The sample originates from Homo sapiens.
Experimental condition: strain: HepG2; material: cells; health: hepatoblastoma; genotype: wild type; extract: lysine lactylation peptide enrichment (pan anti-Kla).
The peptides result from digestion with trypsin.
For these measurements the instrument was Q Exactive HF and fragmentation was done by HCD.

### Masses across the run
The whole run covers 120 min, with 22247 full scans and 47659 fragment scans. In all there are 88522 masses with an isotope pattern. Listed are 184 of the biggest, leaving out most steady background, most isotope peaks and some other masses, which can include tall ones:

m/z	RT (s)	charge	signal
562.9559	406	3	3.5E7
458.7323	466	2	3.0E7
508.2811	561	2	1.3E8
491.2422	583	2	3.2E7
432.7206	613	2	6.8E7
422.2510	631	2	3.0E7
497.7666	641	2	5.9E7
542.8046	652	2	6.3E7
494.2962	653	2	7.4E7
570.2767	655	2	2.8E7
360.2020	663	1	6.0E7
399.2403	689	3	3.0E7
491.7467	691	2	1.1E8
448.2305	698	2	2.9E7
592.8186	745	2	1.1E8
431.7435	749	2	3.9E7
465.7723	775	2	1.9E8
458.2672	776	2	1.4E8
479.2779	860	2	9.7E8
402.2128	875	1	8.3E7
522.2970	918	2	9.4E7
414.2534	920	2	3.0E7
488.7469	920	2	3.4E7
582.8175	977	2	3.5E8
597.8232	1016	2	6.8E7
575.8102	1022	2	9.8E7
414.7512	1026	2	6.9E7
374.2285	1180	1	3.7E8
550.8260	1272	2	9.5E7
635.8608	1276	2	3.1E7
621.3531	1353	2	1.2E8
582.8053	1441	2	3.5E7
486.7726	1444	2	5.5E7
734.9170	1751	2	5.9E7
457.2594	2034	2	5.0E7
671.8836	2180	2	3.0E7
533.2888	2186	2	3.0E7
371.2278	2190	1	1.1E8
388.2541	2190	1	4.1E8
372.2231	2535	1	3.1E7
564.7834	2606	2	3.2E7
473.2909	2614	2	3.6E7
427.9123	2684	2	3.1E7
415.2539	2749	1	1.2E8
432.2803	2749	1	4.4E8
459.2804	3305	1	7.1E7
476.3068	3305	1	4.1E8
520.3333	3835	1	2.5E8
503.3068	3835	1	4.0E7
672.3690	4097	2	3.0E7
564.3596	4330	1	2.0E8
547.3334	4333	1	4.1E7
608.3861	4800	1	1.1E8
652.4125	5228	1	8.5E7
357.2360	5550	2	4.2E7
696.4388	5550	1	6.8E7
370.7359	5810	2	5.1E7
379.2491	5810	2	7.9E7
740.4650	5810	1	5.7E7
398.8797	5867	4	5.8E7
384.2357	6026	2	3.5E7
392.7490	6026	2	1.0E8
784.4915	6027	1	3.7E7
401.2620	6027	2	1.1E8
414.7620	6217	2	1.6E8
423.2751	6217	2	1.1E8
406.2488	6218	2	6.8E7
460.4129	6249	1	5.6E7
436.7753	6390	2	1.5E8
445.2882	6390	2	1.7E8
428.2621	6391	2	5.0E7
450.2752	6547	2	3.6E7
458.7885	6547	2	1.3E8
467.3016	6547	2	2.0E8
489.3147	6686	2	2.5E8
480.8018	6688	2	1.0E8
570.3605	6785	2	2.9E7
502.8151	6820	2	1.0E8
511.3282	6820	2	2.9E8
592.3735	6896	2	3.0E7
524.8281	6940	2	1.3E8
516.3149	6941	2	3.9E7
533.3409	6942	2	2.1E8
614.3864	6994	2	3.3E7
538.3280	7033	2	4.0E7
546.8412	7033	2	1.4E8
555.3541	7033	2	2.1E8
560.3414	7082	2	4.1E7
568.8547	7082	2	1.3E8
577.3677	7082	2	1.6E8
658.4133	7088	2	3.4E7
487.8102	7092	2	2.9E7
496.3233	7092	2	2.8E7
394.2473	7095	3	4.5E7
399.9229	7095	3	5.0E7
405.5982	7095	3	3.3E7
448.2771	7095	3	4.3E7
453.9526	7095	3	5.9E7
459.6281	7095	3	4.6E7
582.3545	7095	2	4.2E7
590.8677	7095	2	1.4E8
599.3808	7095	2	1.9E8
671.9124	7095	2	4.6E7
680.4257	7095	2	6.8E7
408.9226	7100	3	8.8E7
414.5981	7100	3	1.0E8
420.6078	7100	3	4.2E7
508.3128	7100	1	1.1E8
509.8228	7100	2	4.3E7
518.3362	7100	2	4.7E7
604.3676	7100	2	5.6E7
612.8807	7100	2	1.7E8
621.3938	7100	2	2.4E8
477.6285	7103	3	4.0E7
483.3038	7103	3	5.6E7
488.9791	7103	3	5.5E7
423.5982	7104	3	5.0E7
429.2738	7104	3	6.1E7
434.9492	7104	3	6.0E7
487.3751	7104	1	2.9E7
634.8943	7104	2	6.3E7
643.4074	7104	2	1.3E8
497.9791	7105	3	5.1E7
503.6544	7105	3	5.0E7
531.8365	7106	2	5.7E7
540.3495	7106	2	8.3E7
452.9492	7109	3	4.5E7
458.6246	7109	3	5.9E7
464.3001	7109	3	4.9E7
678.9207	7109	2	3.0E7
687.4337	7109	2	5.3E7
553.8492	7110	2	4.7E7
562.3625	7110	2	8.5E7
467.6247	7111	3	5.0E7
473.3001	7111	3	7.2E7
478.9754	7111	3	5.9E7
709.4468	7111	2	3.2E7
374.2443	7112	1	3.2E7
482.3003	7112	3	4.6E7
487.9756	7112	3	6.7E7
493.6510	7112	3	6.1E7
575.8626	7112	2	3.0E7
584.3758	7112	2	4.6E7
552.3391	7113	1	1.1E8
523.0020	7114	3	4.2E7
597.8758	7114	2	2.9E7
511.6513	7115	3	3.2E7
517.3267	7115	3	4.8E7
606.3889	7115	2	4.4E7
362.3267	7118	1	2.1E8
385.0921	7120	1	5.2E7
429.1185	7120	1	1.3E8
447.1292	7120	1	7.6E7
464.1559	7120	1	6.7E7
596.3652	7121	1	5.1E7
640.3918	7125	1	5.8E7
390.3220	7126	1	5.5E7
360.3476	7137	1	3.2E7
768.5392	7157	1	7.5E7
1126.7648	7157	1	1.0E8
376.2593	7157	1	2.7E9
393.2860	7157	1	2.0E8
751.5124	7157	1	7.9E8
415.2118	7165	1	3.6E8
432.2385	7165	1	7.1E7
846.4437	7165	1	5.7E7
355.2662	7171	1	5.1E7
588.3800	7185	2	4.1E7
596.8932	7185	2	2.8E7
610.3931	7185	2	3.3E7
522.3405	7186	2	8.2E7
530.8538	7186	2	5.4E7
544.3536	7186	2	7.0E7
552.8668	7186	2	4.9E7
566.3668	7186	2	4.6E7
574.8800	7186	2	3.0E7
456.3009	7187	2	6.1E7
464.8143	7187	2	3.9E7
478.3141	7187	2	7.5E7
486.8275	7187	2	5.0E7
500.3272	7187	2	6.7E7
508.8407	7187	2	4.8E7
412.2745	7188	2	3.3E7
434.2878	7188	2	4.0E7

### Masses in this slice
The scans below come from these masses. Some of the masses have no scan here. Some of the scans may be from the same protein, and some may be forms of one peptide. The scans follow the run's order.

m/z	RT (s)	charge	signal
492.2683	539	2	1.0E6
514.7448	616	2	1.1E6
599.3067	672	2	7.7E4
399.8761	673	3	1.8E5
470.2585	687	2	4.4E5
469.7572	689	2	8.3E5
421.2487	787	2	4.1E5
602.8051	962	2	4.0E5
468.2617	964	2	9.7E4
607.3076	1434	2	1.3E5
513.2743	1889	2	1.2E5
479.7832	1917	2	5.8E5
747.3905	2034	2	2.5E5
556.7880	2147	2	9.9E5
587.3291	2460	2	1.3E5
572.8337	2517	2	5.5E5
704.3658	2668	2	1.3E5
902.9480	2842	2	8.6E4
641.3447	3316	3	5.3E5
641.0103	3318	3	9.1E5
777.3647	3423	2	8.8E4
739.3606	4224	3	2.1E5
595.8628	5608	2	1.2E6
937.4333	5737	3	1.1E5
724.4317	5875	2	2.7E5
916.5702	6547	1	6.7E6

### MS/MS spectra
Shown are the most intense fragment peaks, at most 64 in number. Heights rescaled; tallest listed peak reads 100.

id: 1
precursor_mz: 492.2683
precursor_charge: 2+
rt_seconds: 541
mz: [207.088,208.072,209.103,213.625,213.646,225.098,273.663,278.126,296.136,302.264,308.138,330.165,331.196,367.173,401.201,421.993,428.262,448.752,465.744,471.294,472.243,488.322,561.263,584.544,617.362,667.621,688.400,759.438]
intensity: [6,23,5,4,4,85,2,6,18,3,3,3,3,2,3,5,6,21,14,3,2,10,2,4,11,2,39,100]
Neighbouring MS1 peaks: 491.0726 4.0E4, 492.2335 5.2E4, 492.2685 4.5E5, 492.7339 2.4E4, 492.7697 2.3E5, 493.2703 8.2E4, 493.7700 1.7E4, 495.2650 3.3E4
Rank 1: SHAAEK[Lactyl]LR
How sure: highly likely, 85%
Protein: Nibrin (NBN, O60934)
Annotated peaks: 207.09 b2-18 | 209.10 HA internal | 225.10 b2 | 278.13 b3-18 | 296.14 b3 | 330.17 EK[Lactyl] internal | 367.17 b4 | 401.20 AEK[Lactyl] internal | 448.75 y7^2+ | 471.29 y3-17 | 472.24 AAEK[Lactyl] internal | 488.32 y3 | 617.36 y4 | 688.40 y5 | 759.44 y6

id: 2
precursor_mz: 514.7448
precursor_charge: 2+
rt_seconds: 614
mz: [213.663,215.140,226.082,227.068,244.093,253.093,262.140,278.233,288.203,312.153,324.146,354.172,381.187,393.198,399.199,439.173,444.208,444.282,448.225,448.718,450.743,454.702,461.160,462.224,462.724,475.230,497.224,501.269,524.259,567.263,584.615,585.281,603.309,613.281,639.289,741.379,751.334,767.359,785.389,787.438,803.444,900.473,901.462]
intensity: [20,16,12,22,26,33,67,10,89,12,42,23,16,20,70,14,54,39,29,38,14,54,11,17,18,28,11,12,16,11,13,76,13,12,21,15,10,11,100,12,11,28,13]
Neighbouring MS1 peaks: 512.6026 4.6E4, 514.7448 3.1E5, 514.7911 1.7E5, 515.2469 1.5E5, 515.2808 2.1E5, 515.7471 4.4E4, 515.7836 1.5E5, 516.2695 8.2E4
Rank 1: DQK[Lactyl]WHDK
How sure: highly likely, 90%
Protein: Small ribosomal subunit protein uS12 (RPS23, P62266)
Annotated peaks: 226.08 b2-18 | 227.07 b2-17 | 244.09 b2 | 253.09 HD internal | 262.14 y2 | 324.15 WH internal | 381.19 y3-18 | 393.20 y5^2+ | 399.20 y3 | 439.17 WHD internal | 444.21 b3 | 448.23 y6-18^2+ | 448.72 y6-17^2+ | 524.26 K[Lactyl]WH internal | 567.26 y4-18 | 585.28 y4 | 639.29 K[Lactyl]WHD internal | 767.36 b5 | 785.39 y5

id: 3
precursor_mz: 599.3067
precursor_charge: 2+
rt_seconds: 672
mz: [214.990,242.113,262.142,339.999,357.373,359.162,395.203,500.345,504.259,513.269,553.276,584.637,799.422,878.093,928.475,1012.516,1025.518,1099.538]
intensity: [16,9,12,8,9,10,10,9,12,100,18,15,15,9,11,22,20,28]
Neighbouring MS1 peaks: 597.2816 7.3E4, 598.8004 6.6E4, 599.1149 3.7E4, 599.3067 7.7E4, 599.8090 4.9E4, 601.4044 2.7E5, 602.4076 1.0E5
Rank 1: ATPEK[Lactyl]SLHDK
How sure: less likely, 35%
Protein: DNA topoisomerase 2-beta (TOP2B, Q02880), if the peptide is right
Annotated peaks: 262.14 y2 | 504.26 y8-18^2+ | 513.27 y8^2+ | 799.42 b7 | 928.48 y7 | 1025.52 y8

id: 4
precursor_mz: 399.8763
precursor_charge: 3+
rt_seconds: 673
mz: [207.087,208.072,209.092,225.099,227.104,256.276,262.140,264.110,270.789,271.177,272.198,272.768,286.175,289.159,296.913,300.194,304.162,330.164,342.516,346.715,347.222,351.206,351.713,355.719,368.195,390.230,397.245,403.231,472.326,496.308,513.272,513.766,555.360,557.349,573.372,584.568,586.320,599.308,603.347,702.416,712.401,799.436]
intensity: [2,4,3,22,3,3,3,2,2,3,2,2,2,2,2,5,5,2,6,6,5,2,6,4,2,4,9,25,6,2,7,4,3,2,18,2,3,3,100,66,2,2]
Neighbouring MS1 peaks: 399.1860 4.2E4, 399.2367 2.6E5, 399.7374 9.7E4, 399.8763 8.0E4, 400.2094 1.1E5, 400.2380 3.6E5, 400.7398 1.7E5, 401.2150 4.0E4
Rank 1: ATPEK[Lactyl]SLHDK
How sure: less likely, 35%
Protein: DNA topoisomerase 2-beta (TOP2B, Q02880), if the peptide is right
Annotated peaks: 262.14 y2 | 342.52 y8^3+ | 513.27 y8^2+ | 599.31 b5 | 799.44 y6

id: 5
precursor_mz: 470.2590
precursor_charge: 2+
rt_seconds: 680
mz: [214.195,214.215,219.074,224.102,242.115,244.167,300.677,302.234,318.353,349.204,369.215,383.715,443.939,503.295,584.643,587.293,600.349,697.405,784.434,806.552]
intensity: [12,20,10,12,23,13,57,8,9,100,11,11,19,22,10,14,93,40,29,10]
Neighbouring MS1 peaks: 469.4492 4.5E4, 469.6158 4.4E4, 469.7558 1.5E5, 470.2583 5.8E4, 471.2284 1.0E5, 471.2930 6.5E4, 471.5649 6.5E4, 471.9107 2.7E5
Rank 1: GPSPPGAK[Lactyl]R isolated at M+1
How sure: highly likely, 90%
Protein: ATPase WRNIP1 (WRNIP1, Q96S55)
Annotated peaks: 224.10 b3-18 | 242.12 b3 | 300.68 y5^2+ | 349.20 y6^2+ | 383.72 y7-18^2+ | 503.30 y4 | 600.35 y5 | 697.41 y6 | 784.43 y7

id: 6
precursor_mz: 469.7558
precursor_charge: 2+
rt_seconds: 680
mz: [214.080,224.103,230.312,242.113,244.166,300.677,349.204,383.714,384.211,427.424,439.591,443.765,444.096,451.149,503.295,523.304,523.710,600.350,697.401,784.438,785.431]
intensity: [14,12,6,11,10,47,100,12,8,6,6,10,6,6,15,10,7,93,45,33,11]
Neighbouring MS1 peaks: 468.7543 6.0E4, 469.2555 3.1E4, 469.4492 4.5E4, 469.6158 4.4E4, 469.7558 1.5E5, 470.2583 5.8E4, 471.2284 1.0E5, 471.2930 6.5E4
Rank 1: GPSPPGAK[Lactyl]R
How sure: highly likely, 90%
Protein: ATPase WRNIP1 (WRNIP1, Q96S55)
Annotated peaks: 224.10 b3-18 | 242.11 b3 | 300.68 y5^2+ | 349.20 y6^2+ | 383.71 y7-18^2+ | 384.21 y7-17^2+ | 503.30 y4 | 600.35 y5 | 697.40 y6 | 784.44 y7

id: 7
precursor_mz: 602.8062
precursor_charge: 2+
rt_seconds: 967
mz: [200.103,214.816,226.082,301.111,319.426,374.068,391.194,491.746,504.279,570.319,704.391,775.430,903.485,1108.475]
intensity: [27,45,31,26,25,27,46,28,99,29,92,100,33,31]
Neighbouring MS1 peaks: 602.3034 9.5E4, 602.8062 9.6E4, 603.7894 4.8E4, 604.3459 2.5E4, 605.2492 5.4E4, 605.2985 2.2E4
Rank 1: DANQAK[Lactyl]LSER isolated at M+1
How sure: highly likely, 90%
Protein: Chromosome-associated kinesin KIF4A (KIF4A, O95239)
Annotated peaks: 200.10 QA internal | 301.11 b3 | 391.19 y3 | 504.28 y4 | 704.39 y5 | 775.43 y6 | 903.49 y7

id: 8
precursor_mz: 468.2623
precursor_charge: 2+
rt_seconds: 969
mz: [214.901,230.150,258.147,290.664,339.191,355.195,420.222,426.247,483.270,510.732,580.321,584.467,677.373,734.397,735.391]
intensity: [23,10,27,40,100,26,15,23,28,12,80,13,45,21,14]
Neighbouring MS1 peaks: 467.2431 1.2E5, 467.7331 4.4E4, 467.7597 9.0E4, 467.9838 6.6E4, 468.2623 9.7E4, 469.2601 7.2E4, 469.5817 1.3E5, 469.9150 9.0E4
Rank 1: K[Lactyl]GPPGPPGR isolated at M+1
How sure: highly likely, 90%
Protein: Coiled-coil and C2 domain-containing protein 1A (CC2D1A, Q6P1N0)
Annotated peaks: 230.15 a2 | 258.15 b2 | 290.66 y6^2+ | 339.19 y7^2+ | 355.20 b3 | 426.25 y4 | 483.27 y5 | 580.32 y6 | 677.37 y7 | 734.40 y8

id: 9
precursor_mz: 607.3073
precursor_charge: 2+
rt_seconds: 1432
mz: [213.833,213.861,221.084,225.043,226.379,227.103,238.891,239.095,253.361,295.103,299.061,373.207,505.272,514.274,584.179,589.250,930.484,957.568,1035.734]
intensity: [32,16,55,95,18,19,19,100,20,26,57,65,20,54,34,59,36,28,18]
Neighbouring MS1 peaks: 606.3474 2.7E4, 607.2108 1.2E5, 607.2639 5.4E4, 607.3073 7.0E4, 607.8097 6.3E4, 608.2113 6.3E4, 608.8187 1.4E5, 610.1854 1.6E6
Rank 1: no confident match

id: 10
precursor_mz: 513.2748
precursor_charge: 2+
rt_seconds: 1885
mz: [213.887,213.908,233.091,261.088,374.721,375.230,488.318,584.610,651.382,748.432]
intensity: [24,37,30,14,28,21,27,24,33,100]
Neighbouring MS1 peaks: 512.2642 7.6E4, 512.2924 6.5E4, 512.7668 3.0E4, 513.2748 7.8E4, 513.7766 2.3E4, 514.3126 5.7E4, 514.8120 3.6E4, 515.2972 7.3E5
Rank 1: YNPYLK[Lactyl]R
How sure: highly likely, 90%
Protein: Nibrin (NBN, O60934)
Annotated peaks: 261.09 b2-17 | 374.72 y5^2+ | 488.32 y3 | 651.38 y4 | 748.43 y5

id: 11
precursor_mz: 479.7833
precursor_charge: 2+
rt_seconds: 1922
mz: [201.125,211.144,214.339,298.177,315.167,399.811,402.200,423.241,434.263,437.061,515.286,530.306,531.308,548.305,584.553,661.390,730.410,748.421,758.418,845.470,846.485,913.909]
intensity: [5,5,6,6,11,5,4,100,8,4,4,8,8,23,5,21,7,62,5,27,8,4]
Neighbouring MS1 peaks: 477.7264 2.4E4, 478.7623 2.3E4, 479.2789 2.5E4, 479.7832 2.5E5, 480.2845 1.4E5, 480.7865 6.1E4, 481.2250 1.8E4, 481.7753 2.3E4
Rank 1: LPSINK[Lactyl]SK
How sure: highly likely, 85%
Protein: Nibrin (NBN, O60934)
Annotated peaks: 201.13 SI internal | 211.14 b2 | 298.18 b3 | 315.17 NK[Lactyl] internal | 402.20 NK[Lactyl]S internal | 423.24 y7^2+ | 434.26 y3 | 515.29 SINK[Lactyl] internal | 548.31 y4 | 661.39 y5 | 730.41 y6-18 | 748.42 y6 | 845.47 y7

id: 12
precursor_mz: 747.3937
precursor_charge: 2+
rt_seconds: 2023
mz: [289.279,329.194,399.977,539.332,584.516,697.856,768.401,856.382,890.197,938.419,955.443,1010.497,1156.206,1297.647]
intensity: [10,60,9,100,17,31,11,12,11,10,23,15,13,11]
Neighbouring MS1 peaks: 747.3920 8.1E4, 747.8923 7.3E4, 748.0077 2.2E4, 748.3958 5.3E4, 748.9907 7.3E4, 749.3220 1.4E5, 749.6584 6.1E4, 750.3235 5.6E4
Rank 1: VPSK[Lactyl]NQNDPLPGR
How sure: more likely than not, 80%
Protein: Cold shock domain-containing protein E1 (CSDE1, O75534), if the peptide is right
Annotated peaks: 329.19 y3 | 539.33 y5 | 697.86 y12^2+ | 768.40 y7 | 938.42 b8-17 | 955.44 b8 | 1010.50 y9 | 1297.65 y11

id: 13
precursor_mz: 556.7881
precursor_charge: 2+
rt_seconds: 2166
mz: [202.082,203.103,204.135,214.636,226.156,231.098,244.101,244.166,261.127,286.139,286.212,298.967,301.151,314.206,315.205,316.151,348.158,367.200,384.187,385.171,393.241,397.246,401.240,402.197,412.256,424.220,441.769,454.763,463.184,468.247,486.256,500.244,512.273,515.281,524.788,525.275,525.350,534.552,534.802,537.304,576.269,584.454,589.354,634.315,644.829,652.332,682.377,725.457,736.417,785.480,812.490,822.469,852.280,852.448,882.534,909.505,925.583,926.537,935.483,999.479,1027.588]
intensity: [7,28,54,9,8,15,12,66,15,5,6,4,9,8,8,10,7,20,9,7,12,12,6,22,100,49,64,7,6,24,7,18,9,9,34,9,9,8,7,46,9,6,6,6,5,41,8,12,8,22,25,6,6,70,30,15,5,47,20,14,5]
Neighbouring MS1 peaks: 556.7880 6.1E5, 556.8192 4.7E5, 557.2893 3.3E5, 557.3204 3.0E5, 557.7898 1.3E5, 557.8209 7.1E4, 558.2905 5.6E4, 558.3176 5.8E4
Rank 1: LM[Oxidation]K[Lactyl]DLGYGK
How sure: highly likely, 90%
Protein: ATPase WRNIP1 (WRNIP1, Q96S55)
Annotated peaks: 204.14 y2 | 261.13 b2 | 286.14 DLG internal | 367.20 y3 | 397.25 b3-64 | 424.22 y4 | 463.18 M[Oxidation]K[Lactyl]D internal | 468.25 y8-64^2+ | 486.26 K[Lactyl]DLG internal | 500.24 y8^2+ | 512.27 b4-64 | 524.79 p-64^2+ | 537.30 y5 | 576.27 b4 | 634.32 y6-18 | 652.33 y6 | 682.38 b6-64 | 852.45 y7 | 935.48 y8-64 | 999.48 y8

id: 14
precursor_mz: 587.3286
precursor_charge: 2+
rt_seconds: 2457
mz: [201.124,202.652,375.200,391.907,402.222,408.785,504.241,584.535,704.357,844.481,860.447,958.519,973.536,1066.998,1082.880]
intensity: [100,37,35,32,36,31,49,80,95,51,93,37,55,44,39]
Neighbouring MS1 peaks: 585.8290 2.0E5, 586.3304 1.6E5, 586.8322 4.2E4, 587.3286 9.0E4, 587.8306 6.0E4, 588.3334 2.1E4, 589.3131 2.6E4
Rank 1: SLLGVK[Lactyl]ENNK
How sure: highly likely, 90%
Protein: RNA-binding protein with serine-rich domain 1 (RNPS1, Q15287)
Annotated peaks: 201.12 b2 | 375.20 y3 | 402.22 y6^2+ | 504.24 y4 | 704.36 y5 | 860.45 y7 | 973.54 y8

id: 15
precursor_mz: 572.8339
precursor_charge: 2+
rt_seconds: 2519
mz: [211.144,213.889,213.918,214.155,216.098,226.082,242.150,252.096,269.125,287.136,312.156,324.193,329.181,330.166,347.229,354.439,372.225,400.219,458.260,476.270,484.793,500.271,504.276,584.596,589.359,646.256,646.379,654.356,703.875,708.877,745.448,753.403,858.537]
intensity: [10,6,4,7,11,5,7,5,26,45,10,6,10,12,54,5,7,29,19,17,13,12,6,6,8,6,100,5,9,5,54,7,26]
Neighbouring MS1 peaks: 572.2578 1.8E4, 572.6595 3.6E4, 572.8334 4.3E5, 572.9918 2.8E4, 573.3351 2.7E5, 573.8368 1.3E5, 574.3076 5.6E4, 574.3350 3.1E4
Rank 1: ASQLVGIEK[Lactyl]K
How sure: more likely than not, 80%
Alternative assignments: ASQLVGIEKK[Lactyl] (less likely, 10%)
The site of the modification is ambiguous.
Protein: Ubiquitin-conjugating enzyme E2 T (UBE2T, Q9NPD8)
Annotated peaks for the first candidate: 214.16 QL-28 internal | 216.10 SQ internal | 242.15 QL internal | 269.13 b3-18 | 287.14 b3 | 312.16 EK[Lactyl]-18 internal | 329.18 SQL internal | 330.17 EK[Lactyl] internal | 347.23 y2 | 372.23 a4 | 400.22 b4 | 458.26 y3-18 | 476.27 y3 | 484.79 y8-18^2+ | 500.27 GIEK[Lactyl] internal | 589.36 y4 | 646.38 y5 | 745.45 y6 | 858.54 y7

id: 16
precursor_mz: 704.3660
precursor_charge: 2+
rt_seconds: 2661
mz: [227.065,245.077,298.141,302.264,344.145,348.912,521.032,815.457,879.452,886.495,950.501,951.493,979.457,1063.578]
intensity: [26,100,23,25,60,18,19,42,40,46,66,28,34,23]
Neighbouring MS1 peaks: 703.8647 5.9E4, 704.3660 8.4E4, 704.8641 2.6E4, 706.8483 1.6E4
Rank 1: EDVLAGM[Oxidation]SGK[Lactyl]AIK isolated at M+1
How sure: less likely, 35%
Protein: DNA topoisomerase 2-beta (TOP2B, Q02880), if the peptide is right
Annotated peaks: 227.07 b2-18 | 245.08 b2 | 344.15 b3 | 815.46 y8-64 | 879.45 y8 | 886.50 y9-64 | 950.50 y9 | 1063.58 y10

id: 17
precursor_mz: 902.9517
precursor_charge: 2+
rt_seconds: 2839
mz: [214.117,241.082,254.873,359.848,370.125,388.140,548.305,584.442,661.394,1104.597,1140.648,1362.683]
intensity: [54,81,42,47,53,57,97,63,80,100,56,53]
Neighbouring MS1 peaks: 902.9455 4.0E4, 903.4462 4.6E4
Rank 1: ALEEEEGGTEVLSK[Lactyl]NK
How sure: less likely, 35%
Protein: tRNA-dihydrouridine(16/17) synthase [NAD(P)(+)]-like (DUS1L, Q6P1R4), if the peptide is right
Annotated peaks: 548.31 y4 | 661.39 y5 | 1104.60 y10 | 1362.68 y12

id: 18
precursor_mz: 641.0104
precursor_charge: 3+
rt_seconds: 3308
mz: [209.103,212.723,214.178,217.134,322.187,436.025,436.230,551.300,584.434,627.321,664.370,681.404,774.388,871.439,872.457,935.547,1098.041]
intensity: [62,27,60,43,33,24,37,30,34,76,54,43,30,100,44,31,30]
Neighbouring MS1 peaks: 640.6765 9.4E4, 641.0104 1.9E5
Rank 1: AHLGTALK[Lactyl]ANPFGGASHAK isolated at M+1
How sure: about even, 40%
Protein: Small ribosomal subunit protein uS12 (RPS23, P62266), if the peptide is right
Annotated peaks: 209.10 b2 | 322.19 b3 | 436.23 y9^2+ | 551.30 b6 | 627.32 y7 | 664.37 b7 | 774.39 y8 | 871.44 y9 | 935.55 b9

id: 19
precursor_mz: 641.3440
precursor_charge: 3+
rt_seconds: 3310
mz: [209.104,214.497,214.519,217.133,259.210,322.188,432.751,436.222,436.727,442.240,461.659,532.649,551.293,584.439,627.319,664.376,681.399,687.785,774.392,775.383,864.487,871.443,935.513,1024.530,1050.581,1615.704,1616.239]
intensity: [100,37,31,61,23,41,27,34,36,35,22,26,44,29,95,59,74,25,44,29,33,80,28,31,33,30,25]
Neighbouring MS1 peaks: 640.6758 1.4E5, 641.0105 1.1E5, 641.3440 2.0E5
Rank 1: AHLGTALK[Lactyl]ANPFGGASHAK isolated at M+2
How sure: highly likely, 90%
Protein: Small ribosomal subunit protein uS12 (RPS23, P62266)
Annotated peaks: 209.10 b2 | 322.19 b3 | 432.75 b8^2+ | 436.22 y9^2+ | 436.73 y9^2+ isotope | 442.24 y4 | 551.29 b6 | 627.32 y7 | 664.38 b7 | 774.39 y8 | 864.49 b8 | 871.44 y9

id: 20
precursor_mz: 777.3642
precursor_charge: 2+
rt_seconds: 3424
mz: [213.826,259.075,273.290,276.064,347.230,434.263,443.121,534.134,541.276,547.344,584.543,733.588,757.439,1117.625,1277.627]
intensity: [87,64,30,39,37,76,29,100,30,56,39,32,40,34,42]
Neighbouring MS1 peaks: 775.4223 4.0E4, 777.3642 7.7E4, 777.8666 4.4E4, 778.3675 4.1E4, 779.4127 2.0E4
Rank 1: EM[Oxidation]C[Carbamidomethyl]DVEQVLSK[Lactyl]K
How sure: less likely, 35%
Alternative assignments: EM[Oxidation]C[Carbamidomethyl]DVEQVLSKK[Lactyl] (less likely, 5%)
The site of the modification is ambiguous.
Protein: Chromosome-associated kinesin KIF4A (KIF4A, O95239), if the peptide is right
Annotated peaks for the first candidate: 259.08 b2-18 | 276.06 C[Carbamidomethyl]D internal | 347.23 y2 | 434.26 y3 | 534.13 b4-18 | 547.34 y4 | 757.44 y6-17 | 1117.63 y9 | 1277.63 y10

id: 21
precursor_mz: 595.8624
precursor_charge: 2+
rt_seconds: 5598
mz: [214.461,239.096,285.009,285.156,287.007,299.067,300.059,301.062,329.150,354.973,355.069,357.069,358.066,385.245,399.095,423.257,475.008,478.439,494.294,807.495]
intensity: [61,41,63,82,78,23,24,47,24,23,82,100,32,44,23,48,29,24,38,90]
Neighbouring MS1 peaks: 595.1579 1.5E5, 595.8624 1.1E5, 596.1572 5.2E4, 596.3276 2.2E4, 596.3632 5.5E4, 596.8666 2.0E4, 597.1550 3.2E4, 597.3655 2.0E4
Rank 1: VANVSLLALYK
How sure: highly likely, 90%
Protein: Small ribosomal subunit protein uS12 (RPS23, P62266)
Annotated peaks: 285.16 b3 | 385.25 SLLA internal | 423.26 y3 | 494.29 y4 | 807.50 y7

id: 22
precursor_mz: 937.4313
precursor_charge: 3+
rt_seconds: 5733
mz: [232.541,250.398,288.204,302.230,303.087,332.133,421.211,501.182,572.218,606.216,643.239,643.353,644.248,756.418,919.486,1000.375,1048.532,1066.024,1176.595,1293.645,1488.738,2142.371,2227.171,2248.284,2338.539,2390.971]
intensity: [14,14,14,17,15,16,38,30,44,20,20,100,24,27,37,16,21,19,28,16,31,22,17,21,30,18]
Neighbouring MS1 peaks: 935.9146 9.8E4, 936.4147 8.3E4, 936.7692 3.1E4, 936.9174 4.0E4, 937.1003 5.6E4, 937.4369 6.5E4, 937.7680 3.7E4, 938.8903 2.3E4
Rank 1: GYK[Lactyl]YNPM[Oxidation]YSEPVDQEYLPEELR isolated at M+2
How sure: about even, 40%
Protein: ATPase WRNIP1 (WRNIP1, Q96S55), if the peptide is right
Annotated peaks: 288.20 y2 | 421.21 b3 | 643.35 y5 | 756.42 y6 | 919.49 y7 | 1048.53 y8 | 1176.60 y9

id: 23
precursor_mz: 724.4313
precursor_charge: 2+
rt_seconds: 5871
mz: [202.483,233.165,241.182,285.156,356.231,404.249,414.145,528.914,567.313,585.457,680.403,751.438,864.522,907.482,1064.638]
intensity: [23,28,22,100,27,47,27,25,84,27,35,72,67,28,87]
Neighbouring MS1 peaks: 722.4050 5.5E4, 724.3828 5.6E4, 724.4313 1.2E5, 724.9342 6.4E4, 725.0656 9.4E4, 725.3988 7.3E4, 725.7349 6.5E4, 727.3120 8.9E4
Against scan 21, this peptide measures about 257.14 Da heavier. Shared peaks include that scan's b3. Shifted by that mass: scan 21's y3 to 680.40 (y5 here), y4 to 751.44 (y6 here), y7 to 1064.64 (y9 here).
Rank 1: VANVSLLALYK[Lactyl]GK
How sure: highly likely, 85%
Alternative assignments: VANVSLLALYKGK[Lactyl] (less likely, 5%)
The site of the modification is ambiguous.
Protein: Small ribosomal subunit protein uS12 (RPS23, P62266)
Annotated peaks for the first candidate: 285.16 b3 | 404.25 y3 | 567.31 y4 | 680.40 y5 | 751.44 y6 | 864.52 y7 | 1064.64 y9

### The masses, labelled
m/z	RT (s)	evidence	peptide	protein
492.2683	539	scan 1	SHAAEK[Lactyl]LR	NBN
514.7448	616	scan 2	DQK[Lactyl]WHDK	RPS23
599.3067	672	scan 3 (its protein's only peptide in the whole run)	ATPEK[Lactyl]SLHDK (only a guess)	TOP2B, if the peptide is right (rests on one peptide)
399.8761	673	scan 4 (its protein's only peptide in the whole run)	ATPEK[Lactyl]SLHDK (only a guess)	TOP2B, if the peptide is right (rests on one peptide)
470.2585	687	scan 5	GPSPPGAK[Lactyl]R isolated at M+1	WRNIP1
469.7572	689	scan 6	GPSPPGAK[Lactyl]R	WRNIP1
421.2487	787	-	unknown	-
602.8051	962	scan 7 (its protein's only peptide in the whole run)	DANQAK[Lactyl]LSER isolated at M+1	KIF4A (rests on one peptide)
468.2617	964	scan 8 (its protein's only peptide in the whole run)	K[Lactyl]GPPGPPGR isolated at M+1	CC2D1A (rests on one peptide)
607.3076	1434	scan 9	unknown	-
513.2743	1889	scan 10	YNPYLK[Lactyl]R	NBN
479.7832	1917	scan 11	LPSINK[Lactyl]SK	NBN
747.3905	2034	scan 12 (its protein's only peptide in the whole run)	VPSK[Lactyl]NQNDPLPGR (uncertain)	CSDE1, if the peptide is right (rests on one peptide)
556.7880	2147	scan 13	LM[Oxidation]K[Lactyl]DLGYGK	WRNIP1
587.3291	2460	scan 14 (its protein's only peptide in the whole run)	SLLGVK[Lactyl]ENNK	RNPS1 (rests on one peptide)
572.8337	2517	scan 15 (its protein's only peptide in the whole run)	ASQLVGIEK[Lactyl]K (site uncertain)	UBE2T (rests on one peptide)
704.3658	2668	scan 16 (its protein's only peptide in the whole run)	EDVLAGM[Oxidation]SGK[Lactyl]AIK isolated at M+1 (only a guess)	TOP2B, if the peptide is right (rests on one peptide)
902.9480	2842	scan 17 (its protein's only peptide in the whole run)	ALEEEEGGTEVLSK[Lactyl]NK (only a guess)	DUS1L, if the peptide is right (rests on one peptide)
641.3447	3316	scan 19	AHLGTALK[Lactyl]ANPFGGASHAK isolated at M+2	RPS23
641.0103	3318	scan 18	AHLGTALK[Lactyl]ANPFGGASHAK isolated at M+1 (only a guess)	RPS23, if the peptide is right
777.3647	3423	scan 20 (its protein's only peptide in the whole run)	EM[Oxidation]C[Carbamidomethyl]DVEQVLSK[Lactyl]K (only a guess)	KIF4A, if the peptide is right (rests on one peptide)
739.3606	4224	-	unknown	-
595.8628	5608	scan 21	VANVSLLALYK	RPS23
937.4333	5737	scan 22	GYK[Lactyl]YNPM[Oxidation]YSEPVDQEYLPEELR isolated at M+2 (only a guess)	WRNIP1, if the peptide is right
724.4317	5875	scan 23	VANVSLLALYK[Lactyl]GK (site uncertain)	RPS23
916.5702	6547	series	probably an ethoxylated polymer, in a series with steps of C2H4O	-

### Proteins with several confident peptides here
- Scans 1, 10 and 11: 3 peptides of Nibrin (NBN, O60934). These scans cover residues 436-443, 539-546 and 746-752 of its 754 residues.
- Scans 2, 19, 21 and 23: 4 peptides of Small ribosomal subunit protein uS12 (RPS23, P62266). These scans cover residues 19-25, 30-48 and 125-137 of its 143 residues. Scan 18 may belong here too.
- Scans 5, 6 and 13: 2 peptides of ATPase WRNIP1 (WRNIP1, Q96S55). These scans cover residues 63-71 and 625-633 of its 665 residues. Scan 22 may belong here too.